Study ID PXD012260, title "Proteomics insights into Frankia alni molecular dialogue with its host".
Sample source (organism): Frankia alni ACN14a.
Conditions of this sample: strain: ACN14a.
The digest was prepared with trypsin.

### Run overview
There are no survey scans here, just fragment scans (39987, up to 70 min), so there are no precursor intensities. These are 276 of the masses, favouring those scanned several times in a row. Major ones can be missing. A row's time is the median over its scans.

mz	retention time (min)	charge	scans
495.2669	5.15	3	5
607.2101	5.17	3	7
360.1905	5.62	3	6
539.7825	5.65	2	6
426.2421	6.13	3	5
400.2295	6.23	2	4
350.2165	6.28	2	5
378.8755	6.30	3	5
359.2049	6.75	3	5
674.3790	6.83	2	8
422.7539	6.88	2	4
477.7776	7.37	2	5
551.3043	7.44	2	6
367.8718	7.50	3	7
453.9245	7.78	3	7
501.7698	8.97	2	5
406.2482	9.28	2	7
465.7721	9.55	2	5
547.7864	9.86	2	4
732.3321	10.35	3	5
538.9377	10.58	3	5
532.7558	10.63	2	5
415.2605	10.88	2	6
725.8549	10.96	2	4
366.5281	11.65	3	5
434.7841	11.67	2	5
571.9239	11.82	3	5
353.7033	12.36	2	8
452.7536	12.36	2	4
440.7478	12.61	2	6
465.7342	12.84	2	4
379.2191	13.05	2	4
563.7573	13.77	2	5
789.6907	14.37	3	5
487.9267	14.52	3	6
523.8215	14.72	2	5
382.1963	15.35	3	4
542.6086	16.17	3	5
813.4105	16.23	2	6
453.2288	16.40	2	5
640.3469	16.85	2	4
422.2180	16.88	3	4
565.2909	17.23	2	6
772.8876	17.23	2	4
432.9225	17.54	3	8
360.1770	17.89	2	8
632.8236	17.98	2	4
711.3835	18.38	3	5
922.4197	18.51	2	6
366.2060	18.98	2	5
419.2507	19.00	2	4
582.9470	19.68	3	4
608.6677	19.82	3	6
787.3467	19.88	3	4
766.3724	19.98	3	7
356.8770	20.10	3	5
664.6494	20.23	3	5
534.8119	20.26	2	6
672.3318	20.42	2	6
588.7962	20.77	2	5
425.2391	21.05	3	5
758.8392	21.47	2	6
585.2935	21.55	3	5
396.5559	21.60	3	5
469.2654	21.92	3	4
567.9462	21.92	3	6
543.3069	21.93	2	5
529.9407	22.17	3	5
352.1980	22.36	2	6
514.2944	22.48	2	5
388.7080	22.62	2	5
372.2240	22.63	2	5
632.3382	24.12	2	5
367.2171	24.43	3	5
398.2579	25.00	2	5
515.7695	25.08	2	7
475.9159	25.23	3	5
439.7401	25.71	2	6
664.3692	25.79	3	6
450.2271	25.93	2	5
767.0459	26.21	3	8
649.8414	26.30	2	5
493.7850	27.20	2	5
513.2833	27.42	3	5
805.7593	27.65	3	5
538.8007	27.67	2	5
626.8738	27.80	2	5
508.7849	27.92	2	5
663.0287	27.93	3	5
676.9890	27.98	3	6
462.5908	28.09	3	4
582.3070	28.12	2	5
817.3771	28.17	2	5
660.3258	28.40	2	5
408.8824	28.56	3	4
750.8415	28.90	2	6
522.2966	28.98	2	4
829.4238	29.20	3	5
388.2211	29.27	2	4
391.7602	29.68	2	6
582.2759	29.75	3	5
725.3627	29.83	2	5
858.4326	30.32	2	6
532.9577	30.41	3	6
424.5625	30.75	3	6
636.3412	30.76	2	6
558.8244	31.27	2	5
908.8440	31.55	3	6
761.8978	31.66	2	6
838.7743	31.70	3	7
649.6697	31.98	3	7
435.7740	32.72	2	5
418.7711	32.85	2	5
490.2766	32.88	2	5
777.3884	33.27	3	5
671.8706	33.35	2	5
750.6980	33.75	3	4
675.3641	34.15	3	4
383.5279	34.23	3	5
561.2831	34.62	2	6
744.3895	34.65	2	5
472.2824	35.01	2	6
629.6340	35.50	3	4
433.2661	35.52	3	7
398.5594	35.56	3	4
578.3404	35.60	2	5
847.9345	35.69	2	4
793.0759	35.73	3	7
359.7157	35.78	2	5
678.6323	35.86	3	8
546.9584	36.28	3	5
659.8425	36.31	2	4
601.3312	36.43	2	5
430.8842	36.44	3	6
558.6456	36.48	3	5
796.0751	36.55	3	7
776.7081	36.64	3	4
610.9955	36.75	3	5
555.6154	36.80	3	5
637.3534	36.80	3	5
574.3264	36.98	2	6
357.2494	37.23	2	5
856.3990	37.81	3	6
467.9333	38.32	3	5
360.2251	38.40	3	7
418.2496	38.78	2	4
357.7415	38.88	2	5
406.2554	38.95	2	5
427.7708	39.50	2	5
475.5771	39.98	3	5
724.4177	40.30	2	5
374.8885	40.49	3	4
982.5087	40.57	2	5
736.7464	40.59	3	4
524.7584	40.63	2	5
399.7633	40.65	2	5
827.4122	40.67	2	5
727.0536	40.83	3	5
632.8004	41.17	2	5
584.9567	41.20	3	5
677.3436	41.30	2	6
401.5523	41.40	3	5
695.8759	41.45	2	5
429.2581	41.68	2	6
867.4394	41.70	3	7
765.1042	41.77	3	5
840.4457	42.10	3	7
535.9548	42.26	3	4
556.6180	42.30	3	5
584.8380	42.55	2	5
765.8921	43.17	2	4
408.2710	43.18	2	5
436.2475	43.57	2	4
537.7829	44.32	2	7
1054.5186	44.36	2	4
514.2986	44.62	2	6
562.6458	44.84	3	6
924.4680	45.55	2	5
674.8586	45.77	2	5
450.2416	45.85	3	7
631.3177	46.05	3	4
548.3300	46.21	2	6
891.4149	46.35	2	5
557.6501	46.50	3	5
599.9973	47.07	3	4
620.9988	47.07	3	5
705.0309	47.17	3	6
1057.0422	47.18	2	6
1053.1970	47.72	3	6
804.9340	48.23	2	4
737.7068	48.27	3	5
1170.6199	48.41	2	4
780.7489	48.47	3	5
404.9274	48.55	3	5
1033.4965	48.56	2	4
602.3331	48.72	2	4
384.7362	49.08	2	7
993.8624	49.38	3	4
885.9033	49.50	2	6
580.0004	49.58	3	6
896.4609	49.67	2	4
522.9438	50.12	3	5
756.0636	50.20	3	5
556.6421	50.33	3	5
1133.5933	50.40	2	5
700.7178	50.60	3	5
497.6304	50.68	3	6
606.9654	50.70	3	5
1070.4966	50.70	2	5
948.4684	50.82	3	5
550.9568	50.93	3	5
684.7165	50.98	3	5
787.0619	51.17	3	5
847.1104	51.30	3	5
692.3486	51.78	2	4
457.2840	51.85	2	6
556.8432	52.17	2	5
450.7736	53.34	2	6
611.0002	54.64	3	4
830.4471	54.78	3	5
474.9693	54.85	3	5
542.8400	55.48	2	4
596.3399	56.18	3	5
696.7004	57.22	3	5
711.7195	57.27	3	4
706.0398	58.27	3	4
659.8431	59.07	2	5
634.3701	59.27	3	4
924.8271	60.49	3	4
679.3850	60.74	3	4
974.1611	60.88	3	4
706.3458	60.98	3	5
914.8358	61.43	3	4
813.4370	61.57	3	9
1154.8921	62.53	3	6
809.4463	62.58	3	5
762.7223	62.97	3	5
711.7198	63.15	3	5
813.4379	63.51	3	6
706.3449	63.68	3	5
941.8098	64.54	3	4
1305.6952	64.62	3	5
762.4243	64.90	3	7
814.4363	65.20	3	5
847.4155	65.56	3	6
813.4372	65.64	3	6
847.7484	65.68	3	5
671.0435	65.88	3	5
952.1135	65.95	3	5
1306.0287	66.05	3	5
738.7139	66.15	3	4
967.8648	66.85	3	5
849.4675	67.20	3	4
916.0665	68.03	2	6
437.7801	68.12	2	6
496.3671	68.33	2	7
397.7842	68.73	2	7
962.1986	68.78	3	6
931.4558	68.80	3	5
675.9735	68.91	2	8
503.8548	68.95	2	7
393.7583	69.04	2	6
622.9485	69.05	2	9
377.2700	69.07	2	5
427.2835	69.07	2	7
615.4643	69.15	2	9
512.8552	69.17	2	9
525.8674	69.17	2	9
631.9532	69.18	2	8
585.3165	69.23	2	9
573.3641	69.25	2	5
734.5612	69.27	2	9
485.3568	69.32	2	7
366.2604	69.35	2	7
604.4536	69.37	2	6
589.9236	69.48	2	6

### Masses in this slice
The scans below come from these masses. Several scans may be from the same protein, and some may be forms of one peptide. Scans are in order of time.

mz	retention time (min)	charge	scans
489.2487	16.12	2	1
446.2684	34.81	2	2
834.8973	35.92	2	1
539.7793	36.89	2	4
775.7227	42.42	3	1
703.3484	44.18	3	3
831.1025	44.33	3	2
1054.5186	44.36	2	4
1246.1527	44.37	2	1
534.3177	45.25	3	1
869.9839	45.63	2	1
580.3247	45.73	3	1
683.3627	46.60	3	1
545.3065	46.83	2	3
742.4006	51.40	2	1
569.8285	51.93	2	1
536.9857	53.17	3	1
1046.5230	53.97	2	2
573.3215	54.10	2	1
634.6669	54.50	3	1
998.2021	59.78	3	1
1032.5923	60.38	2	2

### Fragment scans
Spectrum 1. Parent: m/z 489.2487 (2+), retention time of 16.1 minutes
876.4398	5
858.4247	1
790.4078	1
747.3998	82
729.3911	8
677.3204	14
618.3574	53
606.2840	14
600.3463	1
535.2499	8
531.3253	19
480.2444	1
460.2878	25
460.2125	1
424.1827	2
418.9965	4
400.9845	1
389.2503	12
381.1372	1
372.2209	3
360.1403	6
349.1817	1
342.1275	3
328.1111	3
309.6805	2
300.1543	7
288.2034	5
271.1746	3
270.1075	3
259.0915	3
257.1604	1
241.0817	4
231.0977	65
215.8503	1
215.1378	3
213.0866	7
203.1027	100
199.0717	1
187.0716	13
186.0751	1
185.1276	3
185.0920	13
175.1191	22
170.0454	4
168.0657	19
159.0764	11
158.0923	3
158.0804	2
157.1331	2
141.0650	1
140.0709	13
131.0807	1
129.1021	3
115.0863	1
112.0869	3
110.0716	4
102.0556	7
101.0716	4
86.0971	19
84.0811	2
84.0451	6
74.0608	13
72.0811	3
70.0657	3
Assignment: TEESAATLR
Confidence in the match: 0.99
Could also be: none
Protein: Oxidoreductase (FRAAL4891, Q0RG57)
Peak annotations: [(175.12, "y1"), (288.20, "y2"), (389.25, "y3"), (460.29, "y4"), (531.33, "y5"), (618.36, "y6"), (309.68, "y6^2"), (747.40, "y7"), (876.44, "y8"), (231.10, "b2"), (360.14, "b3"), (158.09, "y1-NH3"), (271.17, "y2-NH3"), (372.22, "y3-NH3"), (257.16, "y5-H2O^2"), (600.35, "y6-H2O"), (729.39, "y7-H2O"), (858.42, "y8-H2O"), (213.09, "b2-H2O"), (342.13, "b3-H2O"), (74.06, "a1"), (203.10, "a2"), (480.24, "precursor-H2O^2"), (131.08, "internal SA-CO"), (141.07, "internal SA-H2O"), (159.08, "internal SA"), (215.14, "internal TL"), (241.08, "internal EE-H2O"), (259.09, "internal EE"), (84.05, "E-H2O immonium"), (86.10, "L/I immonium"), (102.06, "E immonium"), (112.09, "R-NH3 immonium")]

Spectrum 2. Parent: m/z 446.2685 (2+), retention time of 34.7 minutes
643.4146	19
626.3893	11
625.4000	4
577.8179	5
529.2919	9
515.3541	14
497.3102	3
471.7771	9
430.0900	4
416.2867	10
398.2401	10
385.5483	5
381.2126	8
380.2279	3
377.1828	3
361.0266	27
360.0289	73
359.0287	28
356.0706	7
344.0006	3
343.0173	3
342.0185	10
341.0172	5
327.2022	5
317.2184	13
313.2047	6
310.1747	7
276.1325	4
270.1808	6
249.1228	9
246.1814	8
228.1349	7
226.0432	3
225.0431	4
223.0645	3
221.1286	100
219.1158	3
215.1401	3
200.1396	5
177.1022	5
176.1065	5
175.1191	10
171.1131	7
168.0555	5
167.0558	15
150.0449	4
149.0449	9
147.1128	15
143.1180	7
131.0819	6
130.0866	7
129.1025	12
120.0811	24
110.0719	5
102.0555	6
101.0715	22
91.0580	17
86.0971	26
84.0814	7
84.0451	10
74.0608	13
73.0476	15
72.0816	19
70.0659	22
Assignment: TFQVVAVK
Confidence in the match: 0.99
Could also be: none
Protein: Chaperonin GroEL 1 (groEL1, Q0RRL9)
Peak annotations: [(147.11, "y1"), (246.18, "y2"), (317.22, "y3"), (416.29, "y4"), (515.35, "y5"), (643.41, "y6"), (249.12, "b2"), (377.18, "b3"), (129.10, "y1-H2O"), (130.09, "y1-NH3"), (626.39, "y6-NH3"), (74.06, "a1"), (221.13, "a2"), (270.18, "internal VVA"), (327.20, "internal QVV"), (398.24, "internal QVVA"), (72.08, "V immonium"), (84.05, "Q-NH3 immonium"), (84.08, "K-NH3 immonium"), (101.07, "Q immonium"), (120.08, "F immonium")]

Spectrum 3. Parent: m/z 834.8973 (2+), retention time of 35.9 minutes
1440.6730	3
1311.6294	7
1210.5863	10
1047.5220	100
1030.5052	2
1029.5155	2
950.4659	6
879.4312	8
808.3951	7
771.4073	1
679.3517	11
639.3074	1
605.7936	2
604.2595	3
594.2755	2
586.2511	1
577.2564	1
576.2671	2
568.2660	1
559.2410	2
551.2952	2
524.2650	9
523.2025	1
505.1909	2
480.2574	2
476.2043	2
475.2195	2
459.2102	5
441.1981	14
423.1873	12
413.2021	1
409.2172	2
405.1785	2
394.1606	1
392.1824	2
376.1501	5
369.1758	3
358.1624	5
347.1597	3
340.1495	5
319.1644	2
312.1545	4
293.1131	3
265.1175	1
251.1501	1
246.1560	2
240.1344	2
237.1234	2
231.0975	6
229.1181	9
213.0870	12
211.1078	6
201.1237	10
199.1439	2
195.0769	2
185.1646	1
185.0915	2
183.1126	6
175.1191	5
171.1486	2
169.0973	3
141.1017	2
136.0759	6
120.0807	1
Assignment: EVETYPAAEGAAAYAR
Confidence in the match: 0.99
Could also be: none
Protein: Oxidoreductase (FRAAL4891, Q0RG57)
Peak annotations: [(175.12, "y1"), (246.16, "y2"), (409.22, "y3"), (480.26, "y4"), (551.30, "y5"), (679.35, "y7"), (808.40, "y8"), (879.43, "y9"), (950.47, "y10"), (1047.52, "y11"), (524.27, "y11^2"), (1210.59, "y12"), (605.79, "y12^2"), (1311.63, "y13"), (1440.67, "y14"), (229.12, "b2"), (358.16, "b3"), (459.21, "b4"), (1029.52, "y11-H2O"), (211.11, "b2-H2O"), (340.15, "b3-H2O"), (441.20, "b4-H2O"), (604.26, "b5-H2O"), (201.12, "a2"), (141.10, "internal PA-CO"), (169.10, "internal PA"), (213.09, "internal ET-H2O"), (231.10, "internal ET"), (237.12, "internal TY-CO"), (240.13, "internal PAA"), (265.12, "internal TY"), (369.18, "internal PAAE"), (376.15, "internal ETY-H2O"), (394.16, "internal ETY"), (136.08, "Y immonium")]

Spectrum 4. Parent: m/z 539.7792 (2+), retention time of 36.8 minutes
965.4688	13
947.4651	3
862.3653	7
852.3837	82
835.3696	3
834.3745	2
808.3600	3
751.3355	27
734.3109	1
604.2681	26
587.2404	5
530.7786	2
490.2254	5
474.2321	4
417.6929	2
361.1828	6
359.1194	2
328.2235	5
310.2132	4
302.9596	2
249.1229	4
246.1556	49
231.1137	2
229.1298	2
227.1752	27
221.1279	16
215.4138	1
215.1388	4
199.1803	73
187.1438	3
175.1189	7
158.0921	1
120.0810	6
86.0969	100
Assignment: ILTFNEDAR
Confidence in the match: 0.99
Could also be: none
Protein: Chaperonin GroEL 1 (groEL1, Q0RRL9)
Peak annotations: [(175.12, "y1"), (246.16, "y2"), (361.18, "y3"), (490.23, "y4"), (604.27, "y5"), (751.34, "y6"), (852.38, "y7"), (965.47, "y8"), (227.18, "b2"), (328.22, "b3"), (158.09, "y1-NH3"), (229.13, "y2-NH3"), (587.24, "y5-NH3"), (734.31, "y6-NH3"), (834.37, "y7-H2O"), (417.69, "y7-H2O^2"), (947.47, "y8-H2O"), (474.23, "y8-H2O^2"), (310.21, "b3-H2O"), (199.18, "a2"), (530.78, "precursor-H2O^2"), (187.14, "internal LT-CO"), (215.14, "internal LT"), (221.13, "internal TF-CO"), (231.11, "internal TF-H2O"), (249.12, "internal TF"), (359.12, "internal NED"), (86.10, "L/I immonium"), (120.08, "F immonium")]

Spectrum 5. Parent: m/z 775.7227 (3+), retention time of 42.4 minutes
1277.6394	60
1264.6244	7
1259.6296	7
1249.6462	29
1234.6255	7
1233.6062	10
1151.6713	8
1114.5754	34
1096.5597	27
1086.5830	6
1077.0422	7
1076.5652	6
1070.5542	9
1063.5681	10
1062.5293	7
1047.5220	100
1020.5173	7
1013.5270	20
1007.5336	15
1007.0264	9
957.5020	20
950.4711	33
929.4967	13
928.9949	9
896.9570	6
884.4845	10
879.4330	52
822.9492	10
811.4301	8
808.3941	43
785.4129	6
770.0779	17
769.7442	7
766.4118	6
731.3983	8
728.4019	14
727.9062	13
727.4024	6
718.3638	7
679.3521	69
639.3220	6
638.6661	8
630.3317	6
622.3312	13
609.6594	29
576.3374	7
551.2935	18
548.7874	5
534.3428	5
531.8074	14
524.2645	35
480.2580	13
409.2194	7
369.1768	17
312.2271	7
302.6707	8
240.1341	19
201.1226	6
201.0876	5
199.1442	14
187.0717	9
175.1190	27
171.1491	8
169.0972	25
Assignment: GEVTIREVETYPAAEGAAAYAR via the M+1 peak
Confidence in the match: 0.99
Could also be: none
Protein: Oxidoreductase (FRAAL4891, Q0RG57)
Peak annotations: [(175.12, "y1"), (409.22, "y3"), (480.26, "y4"), (551.29, "y5"), (622.33, "y6"), (679.35, "y7"), (808.39, "y8"), (879.43, "y9"), (950.47, "y10"), (1047.52, "y11"), (524.26, "y11^2"), (187.07, "b2"), (785.41, "b7"), (884.48, "b8"), (1013.53, "b9"), (1114.58, "b10"), (1277.64, "b11"), (639.32, "b11^2"), (369.18, "b4-H2O"), (1096.56, "b10-H2O"), (548.79, "b10-H2O^2"), (1259.63, "b11-H2O"), (1086.58, "a10"), (1249.65, "a11"), (169.10, "internal PA"), (201.09, "internal AE"), (201.12, "internal VT"), (240.13, "internal PAA")]

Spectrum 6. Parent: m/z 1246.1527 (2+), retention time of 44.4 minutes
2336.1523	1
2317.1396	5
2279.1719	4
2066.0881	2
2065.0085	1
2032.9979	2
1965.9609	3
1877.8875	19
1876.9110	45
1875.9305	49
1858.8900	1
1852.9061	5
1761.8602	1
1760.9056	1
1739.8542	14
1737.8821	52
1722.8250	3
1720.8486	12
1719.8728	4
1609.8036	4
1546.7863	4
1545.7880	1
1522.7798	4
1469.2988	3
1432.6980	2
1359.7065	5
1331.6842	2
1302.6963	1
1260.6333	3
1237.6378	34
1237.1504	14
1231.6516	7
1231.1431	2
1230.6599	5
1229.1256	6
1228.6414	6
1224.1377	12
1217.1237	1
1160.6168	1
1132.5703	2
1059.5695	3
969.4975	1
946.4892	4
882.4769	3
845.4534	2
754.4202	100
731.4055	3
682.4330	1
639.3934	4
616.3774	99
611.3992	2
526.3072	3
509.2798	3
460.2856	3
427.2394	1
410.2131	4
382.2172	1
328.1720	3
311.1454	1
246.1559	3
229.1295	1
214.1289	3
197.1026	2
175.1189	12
Assignment: GRNVVIDQSYGAATITNDGVTIAR
Confidence in the match: 0.99
Could also be: none
Protein: Chaperonin GroEL 1 (groEL1, Q0RRL9)
Peak annotations: [(175.12, "y1"), (246.16, "y2"), (460.29, "y4"), (616.38, "y6"), (731.41, "y7"), (845.45, "y8"), (946.49, "y9"), (1059.57, "y10"), (1160.62, "y11"), (1231.65, "y12"), (1302.70, "y13"), (1359.71, "y14"), (1522.78, "y15"), (1609.80, "y16"), (1737.88, "y17"), (1852.91, "y18"), (1965.96, "y19"), (214.13, "b2"), (328.17, "b3"), (427.24, "b4"), (526.31, "b5"), (639.39, "b6"), (754.42, "b7"), (882.48, "b8"), (969.50, "b9"), (1132.57, "b10"), (1260.63, "b12"), (1331.68, "b13"), (1432.70, "b14"), (1545.79, "b15"), (1760.91, "b17"), (1875.93, "b18"), (2317.14, "b23"), (229.13, "y2-NH3"), (1719.87, "y17-H2O"), (1720.85, "y17-NH3"), (197.10, "b2-NH3"), (311.15, "b3-NH3"), (410.21, "b4-NH3"), (509.28, "b5-NH3"), (1858.89, "b18-NH3"), (611.40, "a6"), (1237.15, "precursor-H2O^2"), (1237.64, "precursor-NH3^2")]

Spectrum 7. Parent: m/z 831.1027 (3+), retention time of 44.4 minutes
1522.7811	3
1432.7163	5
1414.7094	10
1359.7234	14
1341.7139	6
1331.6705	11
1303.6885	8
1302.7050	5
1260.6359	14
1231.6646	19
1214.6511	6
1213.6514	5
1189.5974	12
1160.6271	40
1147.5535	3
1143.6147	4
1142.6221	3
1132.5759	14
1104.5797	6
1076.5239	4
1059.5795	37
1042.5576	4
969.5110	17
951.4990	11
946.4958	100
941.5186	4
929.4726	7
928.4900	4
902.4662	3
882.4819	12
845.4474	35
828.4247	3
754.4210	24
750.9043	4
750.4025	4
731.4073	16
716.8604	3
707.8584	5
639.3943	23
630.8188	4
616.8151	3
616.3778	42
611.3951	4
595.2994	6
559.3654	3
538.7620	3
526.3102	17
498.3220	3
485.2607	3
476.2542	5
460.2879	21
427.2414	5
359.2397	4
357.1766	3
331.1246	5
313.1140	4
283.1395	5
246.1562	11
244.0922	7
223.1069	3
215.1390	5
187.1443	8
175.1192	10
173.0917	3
The same neutral mass as scan 6, in a different charge state and at about the same time. Shared peaks include scan 6's y8, y9, y10, y11, y12, y13, y14 and y15.
Assignment: GRNVVIDQSYGAATITNDGVTIAR
Confidence in the match: 0.99
Could also be: none
Protein: Chaperonin GroEL 1 (groEL1, Q0RRL9)
Peak annotations: [(175.12, "y1"), (246.16, "y2"), (359.24, "y3"), (460.29, "y4"), (616.38, "y6"), (731.41, "y7"), (845.45, "y8"), (946.50, "y9"), (1059.58, "y10"), (1160.63, "y11"), (1231.66, "y12"), (1302.71, "y13"), (1359.72, "y14"), (1522.78, "y15"), (427.24, "b4"), (526.31, "b5"), (639.39, "b6"), (754.42, "b7"), (882.48, "b8"), (969.51, "b9"), (485.26, "b9^2"), (1132.58, "b10"), (1189.60, "b11"), (595.30, "b11^2"), (1260.64, "b12"), (630.82, "b12^2"), (1331.67, "b13"), (1432.72, "b14"), (716.86, "b14^2"), (828.42, "y8-NH3"), (928.49, "y9-H2O"), (929.47, "y9-NH3"), (1042.56, "y10-NH3"), (1142.62, "y11-H2O"), (1213.65, "y12-H2O"), (1341.71, "y14-H2O"), (951.50, "b9-H2O"), (476.25, "b9-H2O^2"), (1414.71, "b14-H2O"), (707.86, "b14-H2O^2"), (611.40, "a6"), (941.52, "a9"), (1104.58, "a10"), (173.09, "internal AT"), (187.14, "internal TI-CO"), (215.14, "internal TI"), (244.09, "internal DQ"), (313.11, "internal DQS-H2O"), (331.12, "internal DQS"), (357.18, "internal IDQ"), (1214.65, "y12-H2O isotope")]

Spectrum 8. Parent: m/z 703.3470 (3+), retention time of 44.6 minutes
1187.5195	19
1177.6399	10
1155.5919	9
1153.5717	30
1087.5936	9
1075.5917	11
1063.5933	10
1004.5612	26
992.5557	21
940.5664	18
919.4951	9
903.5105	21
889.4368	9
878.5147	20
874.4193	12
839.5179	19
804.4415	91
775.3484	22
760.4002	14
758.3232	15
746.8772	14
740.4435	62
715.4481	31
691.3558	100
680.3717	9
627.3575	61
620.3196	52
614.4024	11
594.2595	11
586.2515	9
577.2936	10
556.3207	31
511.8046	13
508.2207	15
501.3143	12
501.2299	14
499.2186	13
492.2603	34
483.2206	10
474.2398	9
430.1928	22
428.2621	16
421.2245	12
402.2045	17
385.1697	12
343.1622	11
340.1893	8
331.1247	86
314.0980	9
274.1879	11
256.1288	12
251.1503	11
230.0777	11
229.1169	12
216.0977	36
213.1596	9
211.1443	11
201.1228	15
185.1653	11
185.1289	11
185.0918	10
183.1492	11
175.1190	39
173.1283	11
Assignment: TNDVAGDGTTTATVLAQAM(ox)VR
Confidence in the match: 0.99
Could also be: none
Protein: Chaperonin GroEL 1 (groEL1, Q0RRL9)
Peak annotations: [(175.12, "y1"), (274.19, "y2"), (421.22, "y3"), (492.26, "y4"), (620.32, "y5"), (691.36, "y6"), (804.44, "y7"), (903.51, "y8"), (1004.56, "y9"), (1075.59, "y10"), (216.10, "b2"), (331.12, "b3"), (430.19, "b4"), (501.23, "b5"), (428.26, "y4-CH4SO"), (556.32, "y5-CH4SO"), (627.36, "y6-CH4SO"), (740.44, "y7-CH4SO"), (314.10, "b3-NH3"), (483.22, "b5-H2O"), (1187.52, "b13-H2O"), (173.13, "internal TV-CO"), (185.13, "internal LA"), (185.17, "internal VL-CO"), (201.12, "internal TV"), (213.16, "internal VL"), (230.08, "internal ND"), (343.16, "internal DVAG")]

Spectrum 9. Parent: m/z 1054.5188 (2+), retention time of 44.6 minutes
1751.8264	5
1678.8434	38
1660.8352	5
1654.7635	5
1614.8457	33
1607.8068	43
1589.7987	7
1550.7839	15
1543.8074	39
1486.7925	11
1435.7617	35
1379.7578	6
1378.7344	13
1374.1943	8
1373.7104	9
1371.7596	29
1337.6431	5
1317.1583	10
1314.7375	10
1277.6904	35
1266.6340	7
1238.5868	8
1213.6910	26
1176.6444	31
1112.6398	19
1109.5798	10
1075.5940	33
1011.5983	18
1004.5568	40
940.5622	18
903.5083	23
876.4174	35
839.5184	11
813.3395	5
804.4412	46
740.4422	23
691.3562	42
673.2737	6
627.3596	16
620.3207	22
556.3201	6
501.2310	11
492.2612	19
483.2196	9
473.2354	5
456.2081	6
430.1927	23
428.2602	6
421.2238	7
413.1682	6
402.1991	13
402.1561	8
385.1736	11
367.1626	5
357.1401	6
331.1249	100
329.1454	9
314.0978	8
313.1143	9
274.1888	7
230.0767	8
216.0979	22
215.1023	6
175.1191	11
The same neutral mass as scan 8, in a different charge state and at about the same time. Recurring here: that scan's y3, y4, y5, y6, y7, y8, y9 and y10.
Assignment: TNDVAGDGTTTATVLAQAM(ox)VR
Confidence in the match: 0.99
Could also be: none
Protein: Chaperonin GroEL 1 (groEL1, Q0RRL9)
Peak annotations: [(175.12, "y1"), (274.19, "y2"), (421.22, "y3"), (492.26, "y4"), (620.32, "y5"), (691.36, "y6"), (804.44, "y7"), (903.51, "y8"), (1004.56, "y9"), (1075.59, "y10"), (1176.64, "y11"), (1277.69, "y12"), (1378.73, "y13"), (1435.76, "y14"), (1550.78, "y15"), (1607.81, "y16"), (1678.84, "y17"), (216.10, "b2"), (331.12, "b3"), (430.19, "b4"), (501.23, "b5"), (673.27, "b7"), (428.26, "y4-CH4SO"), (556.32, "y5-CH4SO"), (627.36, "y6-CH4SO"), (740.44, "y7-CH4SO"), (940.56, "y9-CH4SO"), (1011.60, "y10-CH4SO"), (1112.64, "y11-CH4SO"), (1213.69, "y12-CH4SO"), (1314.74, "y13-CH4SO"), (1371.76, "y14-CH4SO"), (1486.79, "y15-CH4SO"), (1543.81, "y16-CH4SO"), (1589.80, "y16-H2O"), (1614.85, "y17-CH4SO"), (1660.84, "y17-H2O"), (313.11, "b3-H2O"), (314.10, "b3-NH3"), (413.17, "b4-NH3"), (483.22, "b5-H2O"), (813.34, "b9-H2O"), (402.20, "a4"), (473.24, "a5"), (215.10, "internal DV"), (230.08, "internal ND"), (329.15, "internal NDV")]

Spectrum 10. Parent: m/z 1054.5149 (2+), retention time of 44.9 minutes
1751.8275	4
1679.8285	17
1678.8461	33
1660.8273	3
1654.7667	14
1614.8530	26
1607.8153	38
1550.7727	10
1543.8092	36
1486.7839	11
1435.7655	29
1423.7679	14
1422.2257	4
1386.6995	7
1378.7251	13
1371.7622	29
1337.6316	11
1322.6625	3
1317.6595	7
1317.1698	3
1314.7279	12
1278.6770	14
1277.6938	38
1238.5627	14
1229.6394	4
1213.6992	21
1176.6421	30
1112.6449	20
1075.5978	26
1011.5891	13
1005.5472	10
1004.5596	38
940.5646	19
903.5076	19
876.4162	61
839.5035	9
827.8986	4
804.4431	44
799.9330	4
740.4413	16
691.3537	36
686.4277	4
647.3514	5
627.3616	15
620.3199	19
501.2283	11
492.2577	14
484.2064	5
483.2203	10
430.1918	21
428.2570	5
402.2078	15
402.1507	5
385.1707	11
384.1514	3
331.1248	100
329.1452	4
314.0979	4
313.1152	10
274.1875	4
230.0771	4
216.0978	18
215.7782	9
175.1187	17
The same neutral mass as scan 8, in a different charge state and at about the same time. The peaks in common include scan 8's y2, y4, y5, y6, y7, y8, y9 and y10.
Assignment: TNDVAGDGTTTATVLAQAM(ox)VR
Confidence in the match: 0.99
Could also be: none
Protein: Chaperonin GroEL 1 (groEL1, Q0RRL9)
Peak annotations: [(175.12, "y1"), (274.19, "y2"), (492.26, "y4"), (620.32, "y5"), (691.35, "y6"), (804.44, "y7"), (903.51, "y8"), (1004.56, "y9"), (1075.60, "y10"), (1176.64, "y11"), (1277.69, "y12"), (1378.73, "y13"), (1435.77, "y14"), (1550.77, "y15"), (1607.82, "y16"), (1678.85, "y17"), (216.10, "b2"), (331.12, "b3"), (430.19, "b4"), (501.23, "b5"), (627.36, "y6-CH4SO"), (740.44, "y7-CH4SO"), (1011.59, "y10-CH4SO"), (1112.64, "y11-CH4SO"), (1371.76, "y14-CH4SO"), (1486.78, "y15-CH4SO"), (1543.81, "y16-CH4SO"), (1614.85, "y17-CH4SO"), (1660.83, "y17-H2O"), (313.12, "b3-H2O"), (314.10, "b3-NH3"), (483.22, "b5-H2O"), (484.21, "b5-NH3"), (230.08, "internal ND"), (329.15, "internal NDV")]

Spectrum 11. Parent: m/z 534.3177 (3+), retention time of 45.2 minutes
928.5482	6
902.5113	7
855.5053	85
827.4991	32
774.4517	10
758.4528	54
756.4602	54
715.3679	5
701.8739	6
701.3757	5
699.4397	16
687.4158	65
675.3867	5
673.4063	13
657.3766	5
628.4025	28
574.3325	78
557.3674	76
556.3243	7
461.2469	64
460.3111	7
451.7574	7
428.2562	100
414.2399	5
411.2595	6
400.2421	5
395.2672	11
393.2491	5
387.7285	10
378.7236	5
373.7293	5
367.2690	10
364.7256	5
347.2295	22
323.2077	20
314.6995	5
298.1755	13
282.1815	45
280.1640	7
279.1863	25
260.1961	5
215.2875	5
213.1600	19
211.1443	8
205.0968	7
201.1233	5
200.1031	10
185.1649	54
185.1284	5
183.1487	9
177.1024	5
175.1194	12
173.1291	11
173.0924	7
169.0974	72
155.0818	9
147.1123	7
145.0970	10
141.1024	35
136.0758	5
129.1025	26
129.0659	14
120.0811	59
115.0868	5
Assignment: FGLKQVTAGAAPLSLK
Confidence in the match: 0.99
Could also be: none
Protein: Chaperonin GroEL 1 (groEL1, Q0RRL9)
Peak annotations: [(147.11, "y1"), (260.20, "y2"), (347.23, "y3"), (460.31, "y4"), (557.37, "y5"), (279.19, "y5^2"), (628.40, "y6"), (314.70, "y6^2"), (699.44, "y7"), (756.46, "y8"), (827.50, "y9"), (928.55, "y10"), (205.10, "b2"), (574.33, "b5"), (673.41, "b6"), (774.45, "b7"), (387.73, "b7^2"), (902.51, "b9"), (451.76, "b9^2"), (129.10, "y1-H2O"), (556.32, "b5-H2O"), (378.72, "b7-H2O^2"), (414.24, "b8-H2O^2"), (177.10, "a2"), (200.10, "internal AGA"), (280.16, "internal PLS-H2O"), (282.18, "internal APL"), (298.18, "internal PLS"), (411.26, "internal PLSL"), (120.08, "F immonium")]
Looks chimeric with: VLPALLGQTR (2+, m/z 534.33): y1 175.12, b2 213.16, y4 461.25, y6 687.42, y7 758.45, y8 855.51

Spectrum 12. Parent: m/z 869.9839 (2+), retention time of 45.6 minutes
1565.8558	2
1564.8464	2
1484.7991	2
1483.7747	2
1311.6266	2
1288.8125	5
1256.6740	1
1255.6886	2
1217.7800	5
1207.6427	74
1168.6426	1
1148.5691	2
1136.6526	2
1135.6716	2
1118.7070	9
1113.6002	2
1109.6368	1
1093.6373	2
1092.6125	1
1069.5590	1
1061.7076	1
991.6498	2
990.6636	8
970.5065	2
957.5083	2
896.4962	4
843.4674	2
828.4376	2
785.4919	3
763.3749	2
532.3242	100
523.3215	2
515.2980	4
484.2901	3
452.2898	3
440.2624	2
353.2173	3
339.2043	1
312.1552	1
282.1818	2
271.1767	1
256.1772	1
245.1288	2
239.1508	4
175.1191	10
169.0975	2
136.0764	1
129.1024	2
Assignment: VRVEAAGVNPVDPFIR
Confidence in the match: 0.99
Could also be: none
Protein: Oxidoreductase (FRAAL4891, Q0RG57)
Peak annotations: [(175.12, "y1"), (532.32, "y4"), (843.47, "y7"), (957.51, "y8"), (1113.60, "y10"), (1255.69, "y12"), (1483.77, "y14"), (256.18, "b2"), (484.29, "b4"), (896.50, "b9"), (1092.61, "b11"), (1207.64, "b12"), (1564.85, "b15"), (271.18, "y2-NH3"), (515.30, "y4-NH3"), (239.15, "b2-NH3"), (245.13, "internal PF"), (312.16, "internal PVD"), (1565.86, "b15 isotope")]

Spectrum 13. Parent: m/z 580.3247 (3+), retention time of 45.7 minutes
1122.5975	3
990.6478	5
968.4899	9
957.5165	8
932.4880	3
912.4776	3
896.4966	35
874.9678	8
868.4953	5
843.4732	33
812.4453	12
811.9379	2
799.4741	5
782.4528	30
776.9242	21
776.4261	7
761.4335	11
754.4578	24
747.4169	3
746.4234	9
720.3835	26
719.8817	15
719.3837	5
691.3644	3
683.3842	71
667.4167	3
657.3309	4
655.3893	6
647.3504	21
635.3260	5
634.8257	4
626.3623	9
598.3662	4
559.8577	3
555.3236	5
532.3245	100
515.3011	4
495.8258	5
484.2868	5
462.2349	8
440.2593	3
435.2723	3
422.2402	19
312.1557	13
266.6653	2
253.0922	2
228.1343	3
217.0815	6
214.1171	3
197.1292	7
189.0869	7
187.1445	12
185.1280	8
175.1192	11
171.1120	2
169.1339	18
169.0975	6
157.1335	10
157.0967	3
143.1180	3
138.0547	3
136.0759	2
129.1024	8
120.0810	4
The same neutral mass as scan 12, at another charge and at about the same time. Shared peaks include scan 12's b4, b9, y1, y4, y7 and y8.
Assignment: VRVEAAGVNPVDPFIR
Confidence in the match: 0.99
Could also be: none
Protein: Oxidoreductase (FRAAL4891, Q0RG57)
Peak annotations: [(175.12, "y1"), (435.27, "y3"), (532.32, "y4"), (266.67, "y4^2"), (647.35, "y5"), (746.42, "y6"), (843.47, "y7"), (422.24, "y7^2"), (957.52, "y8"), (484.29, "b4"), (555.32, "b5"), (626.36, "b6"), (683.38, "b7"), (782.45, "b8"), (896.50, "b9"), (515.30, "y4-NH3"), (811.94, "y15-NH3^2"), (120.08, "b2-NH3^2"), (598.37, "a6"), (655.39, "a7"), (754.46, "a8"), (868.50, "a9"), (129.10, "internal GV-CO"), (157.10, "internal GV"), (169.13, "internal PV-CO"), (197.13, "internal PV"), (214.12, "internal VN"), (228.13, "internal AGV"), (312.16, "internal PVD")]

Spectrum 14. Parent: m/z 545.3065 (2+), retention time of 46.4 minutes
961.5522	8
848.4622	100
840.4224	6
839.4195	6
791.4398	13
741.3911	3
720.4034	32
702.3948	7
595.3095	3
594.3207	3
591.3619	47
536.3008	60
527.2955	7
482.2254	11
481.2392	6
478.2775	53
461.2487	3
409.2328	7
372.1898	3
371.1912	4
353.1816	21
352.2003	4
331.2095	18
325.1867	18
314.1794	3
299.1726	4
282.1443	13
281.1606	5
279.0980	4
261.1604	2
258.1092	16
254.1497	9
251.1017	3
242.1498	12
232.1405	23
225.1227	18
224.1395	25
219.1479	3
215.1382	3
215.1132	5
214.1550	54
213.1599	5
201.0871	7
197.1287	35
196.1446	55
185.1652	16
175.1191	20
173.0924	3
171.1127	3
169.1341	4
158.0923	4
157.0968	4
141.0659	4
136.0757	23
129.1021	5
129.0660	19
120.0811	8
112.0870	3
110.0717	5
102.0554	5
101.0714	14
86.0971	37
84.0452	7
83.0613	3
Assignment: QLGAEIFVGR
Confidence in the match: 0.99
Could also be: none
Protein: Oxidoreductase (FRAAL4891, Q0RG57)
Peak annotations: [(175.12, "y1"), (232.14, "y2"), (331.21, "y3"), (478.28, "y4"), (591.36, "y5"), (720.40, "y6"), (791.44, "y7"), (848.46, "y8"), (961.55, "y9"), (242.15, "b2"), (299.17, "b3"), (158.09, "y1-NH3"), (215.11, "y2-NH3"), (314.18, "y3-NH3"), (461.25, "y4-NH3"), (702.39, "y6-H2O"), (224.14, "b2-H2O"), (225.12, "b2-NH3"), (281.16, "b3-H2O"), (282.14, "b3-NH3"), (352.20, "b4-H2O"), (353.18, "b4-NH3"), (481.24, "b5-H2O"), (482.23, "b5-NH3"), (594.32, "b6-H2O"), (595.31, "b6-NH3"), (741.39, "b7-H2O"), (101.07, "a1"), (214.16, "a2"), (536.30, "precursor-H2O^2"), (129.07, "internal GA"), (129.10, "internal VG-CO"), (157.10, "internal VG"), (171.11, "internal LG"), (173.09, "internal AE-CO"), (201.09, "internal AE"), (258.11, "internal GAE"), (261.16, "internal IF"), (371.19, "internal LGAE"), (84.05, "E-H2O immonium"), (86.10, "L/I immonium"), (102.06, "E immonium"), (112.09, "R-NH3 immonium"), (120.08, "F immonium")]

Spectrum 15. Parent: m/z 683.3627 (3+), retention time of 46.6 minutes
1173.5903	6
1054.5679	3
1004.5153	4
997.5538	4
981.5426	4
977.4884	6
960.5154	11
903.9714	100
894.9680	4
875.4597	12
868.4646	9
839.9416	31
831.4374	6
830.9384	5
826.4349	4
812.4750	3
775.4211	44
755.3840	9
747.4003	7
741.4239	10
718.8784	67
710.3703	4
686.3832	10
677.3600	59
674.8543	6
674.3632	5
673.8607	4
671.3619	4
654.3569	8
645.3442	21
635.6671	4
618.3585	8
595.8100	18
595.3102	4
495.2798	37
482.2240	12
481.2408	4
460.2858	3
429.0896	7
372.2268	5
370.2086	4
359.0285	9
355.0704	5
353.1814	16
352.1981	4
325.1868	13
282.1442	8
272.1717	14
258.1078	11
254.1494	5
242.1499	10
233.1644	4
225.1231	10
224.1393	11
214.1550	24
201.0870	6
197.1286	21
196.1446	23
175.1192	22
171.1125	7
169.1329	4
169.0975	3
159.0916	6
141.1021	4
Compared with scan 1, the neutral mass is about 1070.58 Da heavier. Recurring here: that scan's y1, y4, y6 and y7.
Assignment: QLGAEIFVGRTEESAATLR
Confidence in the match: 0.99
Could also be: none
Protein: Oxidoreductase (FRAAL4891, Q0RG57)
Peak annotations: [(175.12, "y1"), (460.29, "y4"), (618.36, "y6"), (747.40, "y7"), (977.49, "y9"), (595.81, "y11^2"), (645.34, "y12^2"), (718.88, "y13^2"), (775.42, "y14^2"), (839.94, "y15^2"), (875.46, "y16^2"), (903.97, "y17^2"), (960.52, "y18^2"), (242.15, "b2"), (370.21, "b4"), (372.23, "y3-NH3"), (1173.59, "y11-NH3"), (710.37, "y13-NH3^2"), (830.94, "y15-H2O^2"), (894.97, "y17-H2O^2"), (224.14, "b2-H2O"), (225.12, "b2-NH3"), (282.14, "b3-NH3"), (352.20, "b4-H2O"), (353.18, "b4-NH3"), (481.24, "b5-H2O"), (482.22, "b5-NH3"), (595.31, "b6-NH3"), (1054.57, "b10-NH3"), (214.16, "a2"), (677.36, "precursor-H2O^3"), (171.11, "internal LG"), (201.09, "internal AE"), (258.11, "internal GAE"), (831.44, "y15-H2O^2 isotope")]

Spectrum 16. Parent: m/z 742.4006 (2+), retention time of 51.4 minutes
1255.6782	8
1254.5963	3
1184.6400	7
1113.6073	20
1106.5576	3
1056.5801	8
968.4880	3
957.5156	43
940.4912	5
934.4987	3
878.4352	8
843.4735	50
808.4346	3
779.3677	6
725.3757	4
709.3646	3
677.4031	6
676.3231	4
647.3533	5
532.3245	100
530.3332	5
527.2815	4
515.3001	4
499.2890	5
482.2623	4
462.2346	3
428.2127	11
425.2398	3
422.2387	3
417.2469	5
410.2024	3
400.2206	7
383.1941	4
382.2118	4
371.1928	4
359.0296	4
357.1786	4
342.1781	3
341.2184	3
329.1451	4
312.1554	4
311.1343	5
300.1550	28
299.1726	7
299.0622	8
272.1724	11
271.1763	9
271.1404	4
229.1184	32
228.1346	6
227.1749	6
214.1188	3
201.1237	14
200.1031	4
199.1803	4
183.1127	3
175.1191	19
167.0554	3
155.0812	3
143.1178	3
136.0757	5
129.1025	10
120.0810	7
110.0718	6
Compared with scan 13, this peptide measures about 255.17 Da lighter. Recurring here: that scan's y1, y4, y5, y7, y7^2 and y8. Shifted by that mass: scan 13's b4 to 229.12 (b2 here), b5 to 300.16 (b3 here), b6 to 371.19 (b4 here), b7 to 428.21 (b5 here), b8 to 527.28 (b6 here).
Assignment: VEAAGVNPVDPFIR
Confidence in the match: 0.99
Could also be: none
Protein: Oxidoreductase (FRAAL4891, Q0RG57)
Peak annotations: [(175.12, "y1"), (532.32, "y4"), (647.35, "y5"), (843.47, "y7"), (422.24, "y7^2"), (957.52, "y8"), (1056.58, "y9"), (1113.61, "y10"), (1184.64, "y11"), (1255.68, "y12"), (229.12, "b2"), (300.16, "b3"), (371.19, "b4"), (428.21, "b5"), (527.28, "b6"), (271.18, "y2-NH3"), (515.30, "y4-NH3"), (940.49, "y8-NH3"), (410.20, "b5-H2O"), (201.12, "a2"), (400.22, "a5"), (499.29, "a6"), (200.10, "internal AAG"), (214.12, "internal VN"), (228.13, "internal AGV"), (271.14, "internal GVN"), (299.17, "internal AAGV"), (312.16, "internal PVD"), (329.15, "internal EAAG"), (342.18, "internal AGVN"), (120.08, "F immonium")]

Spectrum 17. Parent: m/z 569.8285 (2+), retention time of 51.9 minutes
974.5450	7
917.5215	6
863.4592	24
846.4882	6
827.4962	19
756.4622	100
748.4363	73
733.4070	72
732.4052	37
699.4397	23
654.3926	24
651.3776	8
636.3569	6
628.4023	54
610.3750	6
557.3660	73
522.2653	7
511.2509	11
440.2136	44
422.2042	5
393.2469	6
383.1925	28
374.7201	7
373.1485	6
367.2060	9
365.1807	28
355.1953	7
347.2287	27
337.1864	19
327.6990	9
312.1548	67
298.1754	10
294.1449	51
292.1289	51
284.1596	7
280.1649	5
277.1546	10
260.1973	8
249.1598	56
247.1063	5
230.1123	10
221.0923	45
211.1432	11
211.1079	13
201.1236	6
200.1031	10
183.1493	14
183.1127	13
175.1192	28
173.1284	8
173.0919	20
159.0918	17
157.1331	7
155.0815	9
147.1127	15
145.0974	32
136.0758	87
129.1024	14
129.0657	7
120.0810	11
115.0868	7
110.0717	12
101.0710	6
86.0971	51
Compared with scan 11, this peptide measures about 462.29 Da lighter. The peaks in common include scan 11's y1, y2, y3, y5, y6, y7, y8 and y9. Shifted by that mass: that scan's b7 to 312.15 (b3 here), b9 to 440.21 (b5 here).
Assignment: (pyro)-QVTAGAAPLSLK
Confidence in the match: 0.99
Could also be: none
Protein: Chaperonin GroEL 1 (groEL1, Q0RRL9)
Peak annotations: [(147.11, "y1"), (260.20, "y2"), (347.23, "y3"), (557.37, "y5"), (628.40, "y6"), (699.44, "y7"), (756.46, "y8"), (827.50, "y9"), (211.11, "b2"), (312.15, "b3"), (383.19, "b4"), (440.21, "b5"), (511.25, "b6"), (129.10, "y1-H2O"), (294.14, "b3-H2O"), (365.18, "b4-H2O"), (422.20, "b5-H2O"), (183.11, "a2"), (284.16, "a3"), (355.20, "a4"), (129.07, "internal AG"), (145.10, "internal TA-CO"), (155.08, "internal TA-H2O"), (173.09, "internal TA"), (173.13, "internal VT-CO"), (183.15, "internal PL-CO"), (200.10, "internal AGA"), (201.12, "internal VT"), (211.14, "internal PL"), (230.11, "internal TAG"), (280.16, "internal PLS-H2O"), (298.18, "internal PLS"), (86.10, "L/I immonium"), (101.07, "Q immonium")]

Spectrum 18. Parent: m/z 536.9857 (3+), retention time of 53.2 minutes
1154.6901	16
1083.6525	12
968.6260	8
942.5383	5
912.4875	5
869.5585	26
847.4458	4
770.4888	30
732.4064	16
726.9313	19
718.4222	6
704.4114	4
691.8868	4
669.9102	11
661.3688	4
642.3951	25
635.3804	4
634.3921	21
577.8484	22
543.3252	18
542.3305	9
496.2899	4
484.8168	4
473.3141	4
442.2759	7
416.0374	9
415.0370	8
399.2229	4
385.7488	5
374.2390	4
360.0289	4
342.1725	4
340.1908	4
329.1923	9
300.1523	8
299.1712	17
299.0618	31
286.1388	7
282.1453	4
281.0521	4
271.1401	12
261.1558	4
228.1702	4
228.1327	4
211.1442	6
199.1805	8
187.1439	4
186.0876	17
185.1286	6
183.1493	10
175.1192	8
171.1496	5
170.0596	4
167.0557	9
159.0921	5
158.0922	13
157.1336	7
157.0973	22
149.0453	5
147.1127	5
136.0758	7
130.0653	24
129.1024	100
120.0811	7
Assignment: GVNALADVVKVTIGPR
Confidence in the match: 0.99
Could also be: none
Protein: Chaperonin GroEL 1 (groEL1, Q0RRL9)
Peak annotations: [(175.12, "y1"), (329.19, "y3"), (442.28, "y4"), (543.33, "y5"), (642.40, "y6"), (770.49, "y7"), (385.75, "y7^2"), (869.56, "y8"), (968.63, "y9"), (484.82, "y9^2"), (1083.65, "y10"), (542.33, "y10^2"), (1154.69, "y11"), (577.85, "y11^2"), (634.39, "y12^2"), (669.91, "y13^2"), (726.93, "y14^2"), (157.10, "b2"), (271.14, "b3"), (158.09, "y1-NH3"), (718.42, "y14-NH3^2"), (129.10, "a2"), (157.13, "internal AL-CO"), (185.13, "internal AL"), (186.09, "internal NA"), (228.17, "internal VK"), (286.14, "internal ADV"), (299.17, "internal NAL"), (399.22, "internal LADV")]

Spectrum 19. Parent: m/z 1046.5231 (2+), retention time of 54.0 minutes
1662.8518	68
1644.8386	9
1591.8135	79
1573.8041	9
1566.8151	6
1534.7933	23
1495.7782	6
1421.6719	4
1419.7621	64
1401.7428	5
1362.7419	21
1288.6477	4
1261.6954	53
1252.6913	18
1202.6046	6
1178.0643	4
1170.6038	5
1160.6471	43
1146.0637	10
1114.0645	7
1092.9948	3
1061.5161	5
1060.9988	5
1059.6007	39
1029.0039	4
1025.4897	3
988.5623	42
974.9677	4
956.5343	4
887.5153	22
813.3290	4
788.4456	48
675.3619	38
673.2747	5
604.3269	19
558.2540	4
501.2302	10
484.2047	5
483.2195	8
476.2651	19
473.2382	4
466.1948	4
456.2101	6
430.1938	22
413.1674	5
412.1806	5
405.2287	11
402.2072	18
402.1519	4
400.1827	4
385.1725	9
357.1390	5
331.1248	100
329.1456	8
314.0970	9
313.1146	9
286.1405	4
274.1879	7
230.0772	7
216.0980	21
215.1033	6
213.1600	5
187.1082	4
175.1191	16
Relative to scan 10, this peptide measures about 15.98 Da lighter. The peaks in common include that scan's b2, b3, b4, b5, y1 and y2. Moved by the same mass: that scan's y4 to 476.27, y5 to 604.33, y6 to 675.36, y7 to 788.45, y8 to 887.52.
Assignment: TNDVAGDGTTTATVLAQAMVR
Confidence in the match: 0.99
Could also be: none
Protein: Chaperonin GroEL 1 (groEL1, Q0RRL9)
Peak annotations: [(175.12, "y1"), (274.19, "y2"), (405.23, "y3"), (476.27, "y4"), (604.33, "y5"), (675.36, "y6"), (788.45, "y7"), (887.52, "y8"), (988.56, "y9"), (1059.60, "y10"), (1160.65, "y11"), (1261.70, "y12"), (1362.74, "y13"), (1419.76, "y14"), (1534.79, "y15"), (1591.81, "y16"), (1662.85, "y17"), (216.10, "b2"), (331.12, "b3"), (430.19, "b4"), (501.23, "b5"), (558.25, "b6"), (673.27, "b7"), (1401.74, "y14-H2O"), (1573.80, "y16-H2O"), (1644.84, "y17-H2O"), (313.11, "b3-H2O"), (314.10, "b3-NH3"), (412.18, "b4-H2O"), (413.17, "b4-NH3"), (483.22, "b5-H2O"), (484.20, "b5-NH3"), (473.24, "a5"), (187.11, "internal DV-CO"), (213.16, "internal VL"), (215.10, "internal DV"), (230.08, "internal ND"), (286.14, "internal DVA"), (329.15, "internal NDV"), (400.18, "internal NDVA")]

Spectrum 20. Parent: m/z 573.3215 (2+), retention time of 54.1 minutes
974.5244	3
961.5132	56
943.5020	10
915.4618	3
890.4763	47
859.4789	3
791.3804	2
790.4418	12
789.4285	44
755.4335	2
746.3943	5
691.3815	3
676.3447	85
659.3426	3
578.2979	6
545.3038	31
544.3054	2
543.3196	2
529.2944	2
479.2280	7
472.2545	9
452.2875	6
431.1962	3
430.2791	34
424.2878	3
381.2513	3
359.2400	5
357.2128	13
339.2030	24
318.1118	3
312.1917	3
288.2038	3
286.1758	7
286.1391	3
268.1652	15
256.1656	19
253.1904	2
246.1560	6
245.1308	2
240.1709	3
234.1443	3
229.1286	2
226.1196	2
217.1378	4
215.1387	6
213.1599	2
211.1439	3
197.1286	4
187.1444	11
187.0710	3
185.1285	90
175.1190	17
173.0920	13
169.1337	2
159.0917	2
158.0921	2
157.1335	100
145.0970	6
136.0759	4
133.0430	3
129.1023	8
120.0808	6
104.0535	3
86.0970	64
Assignment: ALATIMDAIAR
Confidence in the match: 0.99
Could also be: none
Protein: Oxidoreductase (FRAAL4891, Q0RG57)
Peak annotations: [(175.12, "y1"), (246.16, "y2"), (359.24, "y3"), (430.28, "y4"), (545.30, "y5"), (676.34, "y6"), (789.43, "y7"), (890.48, "y8"), (961.51, "y9"), (185.13, "b2"), (256.17, "b3"), (357.21, "b4"), (158.09, "y1-NH3"), (229.13, "y2-NH3"), (943.50, "y9-H2O"), (472.25, "y9-H2O^2"), (529.29, "y10-NH3^2"), (339.20, "b4-H2O"), (452.29, "b5-H2O"), (157.13, "a2"), (145.10, "internal AT-CO"), (173.09, "internal AT"), (187.07, "internal DA"), (187.14, "internal TI-CO"), (197.13, "internal TI-H2O"), (215.14, "internal TI"), (217.14, "internal IM-CO"), (245.13, "internal IM"), (268.17, "internal LAT-H2O"), (286.18, "internal LAT"), (318.11, "internal MDA"), (431.20, "internal IMDA"), (86.10, "L/I immonium"), (104.05, "M immonium")]

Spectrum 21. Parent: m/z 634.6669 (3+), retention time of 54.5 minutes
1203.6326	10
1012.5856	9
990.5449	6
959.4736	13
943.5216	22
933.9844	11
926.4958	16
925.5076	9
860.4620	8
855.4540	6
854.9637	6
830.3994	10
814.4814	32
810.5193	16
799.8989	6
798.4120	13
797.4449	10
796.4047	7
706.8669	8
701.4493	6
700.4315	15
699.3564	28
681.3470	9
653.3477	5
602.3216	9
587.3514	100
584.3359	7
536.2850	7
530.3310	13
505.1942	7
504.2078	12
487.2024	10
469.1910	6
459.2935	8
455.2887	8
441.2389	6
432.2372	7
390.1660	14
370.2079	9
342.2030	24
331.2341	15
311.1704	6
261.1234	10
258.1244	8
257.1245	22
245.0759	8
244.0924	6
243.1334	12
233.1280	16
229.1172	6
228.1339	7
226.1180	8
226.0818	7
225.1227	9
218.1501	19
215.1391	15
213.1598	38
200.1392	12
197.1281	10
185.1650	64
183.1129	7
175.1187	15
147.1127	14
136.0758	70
Assignment: LVELEDPYENLGAQLAK
Confidence in the match: 0.99
Could also be: none
Protein: Chaperonin GroEL 1 (groEL1, Q0RRL9)
Peak annotations: [(147.11, "y1"), (218.15, "y2"), (331.23, "y3"), (459.29, "y4"), (530.33, "y5"), (587.35, "y6"), (700.43, "y7"), (814.48, "y8"), (943.52, "y9"), (1203.63, "y11"), (602.32, "y11^2"), (213.16, "b2"), (342.20, "b3"), (455.29, "b4"), (699.36, "b6"), (796.40, "b7"), (959.47, "b8"), (200.14, "y2-H2O"), (797.44, "y8-NH3"), (925.51, "y9-H2O"), (926.50, "y9-NH3"), (681.35, "b6-H2O"), (185.17, "a2"), (215.14, "internal EL-CO"), (225.12, "internal EL-H2O"), (226.08, "internal EN-H2O"), (228.13, "internal NL"), (229.12, "internal VE"), (233.13, "internal PY-CO"), (243.13, "internal EL"), (244.09, "internal EN"), (245.08, "internal ED"), (257.12, "internal GAQ"), (261.12, "internal PY"), (370.21, "internal LGAQ"), (390.17, "internal PYE"), (487.20, "internal ELED"), (504.21, "internal PYEN"), (505.19, "internal EDPY"), (136.08, "Y immonium")]

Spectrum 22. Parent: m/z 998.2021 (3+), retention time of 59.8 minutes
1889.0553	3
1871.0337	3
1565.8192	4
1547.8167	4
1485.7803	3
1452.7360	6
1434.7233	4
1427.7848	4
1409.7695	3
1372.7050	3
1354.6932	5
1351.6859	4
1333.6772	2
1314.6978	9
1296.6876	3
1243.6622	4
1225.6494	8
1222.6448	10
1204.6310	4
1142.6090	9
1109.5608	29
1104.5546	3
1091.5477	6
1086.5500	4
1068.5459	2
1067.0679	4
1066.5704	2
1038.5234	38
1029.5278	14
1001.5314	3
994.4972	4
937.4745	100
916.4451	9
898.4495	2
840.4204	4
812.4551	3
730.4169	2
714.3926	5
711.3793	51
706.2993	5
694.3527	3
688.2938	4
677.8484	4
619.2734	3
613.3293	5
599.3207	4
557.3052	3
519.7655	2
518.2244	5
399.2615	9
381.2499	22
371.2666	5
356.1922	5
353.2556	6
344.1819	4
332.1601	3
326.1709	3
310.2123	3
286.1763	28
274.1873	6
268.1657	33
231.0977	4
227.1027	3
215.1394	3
Assignment: ALTIPAYGETSPLILTELATPEPGPGEVR
Confidence in the match: 0.99
Could also be: none
Protein: Oxidoreductase (FRAAL4891, Q0RG57)
Peak annotations: [(274.19, "y2"), (557.31, "y5"), (711.38, "y7"), (356.19, "y7^2"), (840.42, "y8"), (937.47, "y9"), (1038.52, "y10"), (519.77, "y10^2"), (1109.56, "y11"), (1222.64, "y12"), (1351.69, "y13"), (1452.74, "y14"), (1565.82, "y15"), (1889.06, "y18"), (286.18, "b3"), (399.26, "b4"), (730.42, "b7"), (1104.55, "b11"), (1314.70, "b13"), (1427.78, "b14"), (694.35, "y7-NH3"), (1091.55, "y11-H2O"), (1204.63, "y12-H2O"), (1333.68, "y13-H2O"), (1434.72, "y14-H2O"), (1547.82, "y15-H2O"), (1871.03, "y18-H2O"), (268.17, "b3-H2O"), (381.25, "b4-H2O"), (1086.55, "b11-H2O"), (1296.69, "b13-H2O"), (1409.77, "b14-H2O"), (371.27, "a4"), (215.14, "internal LT"), (227.10, "internal PE"), (231.10, "internal ET"), (326.17, "internal LTE-H2O"), (332.16, "internal PAY"), (344.18, "internal LTE"), (518.22, "internal PAYGE"), (619.27, "internal PAYGET")]

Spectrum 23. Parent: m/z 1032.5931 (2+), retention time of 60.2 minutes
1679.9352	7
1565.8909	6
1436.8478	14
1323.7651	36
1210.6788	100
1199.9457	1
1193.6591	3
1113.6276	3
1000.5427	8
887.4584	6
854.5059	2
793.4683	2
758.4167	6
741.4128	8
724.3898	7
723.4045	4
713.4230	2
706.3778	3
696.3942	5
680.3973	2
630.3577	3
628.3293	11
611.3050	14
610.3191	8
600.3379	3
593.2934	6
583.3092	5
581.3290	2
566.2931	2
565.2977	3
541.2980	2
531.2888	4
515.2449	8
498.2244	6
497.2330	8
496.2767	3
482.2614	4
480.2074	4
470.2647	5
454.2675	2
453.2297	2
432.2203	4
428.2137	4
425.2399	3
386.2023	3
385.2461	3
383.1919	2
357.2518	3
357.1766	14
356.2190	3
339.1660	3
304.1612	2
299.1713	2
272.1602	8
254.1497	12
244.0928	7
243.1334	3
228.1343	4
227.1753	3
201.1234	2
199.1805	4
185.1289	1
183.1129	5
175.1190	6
Assignment: ISALNEILPILEQVVQER
Confidence in the match: 0.99
Could also be: none
Protein: Chaperonin GroEL 1 (groEL1, Q0RRL9)
Peak annotations: [(175.12, "y1"), (304.16, "y2"), (432.22, "y3"), (531.29, "y4"), (630.36, "y5"), (758.42, "y6"), (887.46, "y7"), (1000.54, "y8"), (1113.63, "y9"), (1210.68, "y10"), (1323.77, "y11"), (1436.85, "y12"), (1565.89, "y13"), (1679.94, "y14"), (201.12, "b2"), (272.16, "b3"), (385.25, "b4"), (628.33, "b6"), (741.41, "b7"), (854.51, "b8"), (1193.66, "y10-NH3"), (183.11, "b2-H2O"), (254.15, "b3-H2O"), (482.26, "b5-NH3"), (610.32, "b6-H2O"), (611.31, "b6-NH3"), (723.40, "b7-H2O"), (724.39, "b7-NH3"), (357.25, "a4"), (600.34, "a6"), (713.42, "a7"), (185.13, "internal AL"), (199.18, "internal IL-CO"), (227.18, "internal IL"), (228.13, "internal LN"), (243.13, "internal EI"), (244.09, "internal NE"), (299.17, "internal ALN"), (339.17, "internal LNE-H2O"), (356.22, "internal EIL"), (357.18, "internal LNE"), (386.20, "internal SALN"), (428.21, "internal ALNE"), (470.26, "internal LNEI"), (581.33, "internal PILEQ"), (680.40, "internal PILEQV")]

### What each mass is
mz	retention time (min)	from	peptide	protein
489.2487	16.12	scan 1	TEESAATLR	Oxidoreductase (Q0RG57)
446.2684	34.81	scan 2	TFQVVAVK	groEL1
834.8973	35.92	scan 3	EVETYPAAEGAAAYAR	Oxidoreductase (Q0RG57)
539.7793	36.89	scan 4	ILTFNEDAR	groEL1
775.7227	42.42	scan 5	GEVTIREVETYPAAEGAAAYAR via the M+1 peak	Oxidoreductase (Q0RG57)
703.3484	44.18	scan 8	TNDVAGDGTTTATVLAQAM(ox)VR	groEL1
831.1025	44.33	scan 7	GRNVVIDQSYGAATITNDGVTIAR	groEL1
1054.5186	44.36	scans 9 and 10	TNDVAGDGTTTATVLAQAM(ox)VR	groEL1
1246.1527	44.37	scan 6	GRNVVIDQSYGAATITNDGVTIAR	groEL1
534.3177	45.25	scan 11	FGLKQVTAGAAPLSLK	groEL1
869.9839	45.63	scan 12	VRVEAAGVNPVDPFIR	Oxidoreductase (Q0RG57)
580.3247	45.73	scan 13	VRVEAAGVNPVDPFIR	Oxidoreductase (Q0RG57)
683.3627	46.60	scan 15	QLGAEIFVGRTEESAATLR	Oxidoreductase (Q0RG57)
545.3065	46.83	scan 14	QLGAEIFVGR	Oxidoreductase (Q0RG57)
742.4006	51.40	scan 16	VEAAGVNPVDPFIR	Oxidoreductase (Q0RG57)
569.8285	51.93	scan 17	(pyro)-QVTAGAAPLSLK	groEL1
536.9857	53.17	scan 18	GVNALADVVKVTIGPR	groEL1
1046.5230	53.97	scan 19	TNDVAGDGTTTATVLAQAMVR	groEL1
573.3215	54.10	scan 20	ALATIMDAIAR	Oxidoreductase (Q0RG57)
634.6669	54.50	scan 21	LVELEDPYENLGAQLAK	groEL1
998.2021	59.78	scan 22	ALTIPAYGETSPLILTELATPEPGPGEVR	Oxidoreductase (Q0RG57)
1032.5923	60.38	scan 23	ISALNEILPILEQVVQER	groEL1

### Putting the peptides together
- Scans 1, 3, 5, 12, 13, 14, 15, 16, 20 and 22: 9 peptides of Oxidoreductase (FRAAL4891, Q0RG57). These scans cover residues 3-47, 188-206 and 264-296 of its 310 residues.
- Scans 2, 4, 6, 7, 8, 9, 10, 11, 17, 18, 19, 21 and 23: 9 peptides of Chaperonin GroEL 1 (groEL1, Q0RRL9). These scans cover residues 4-12, 18-74, 80-116, 225-242 and 268-275 of its 550 residues.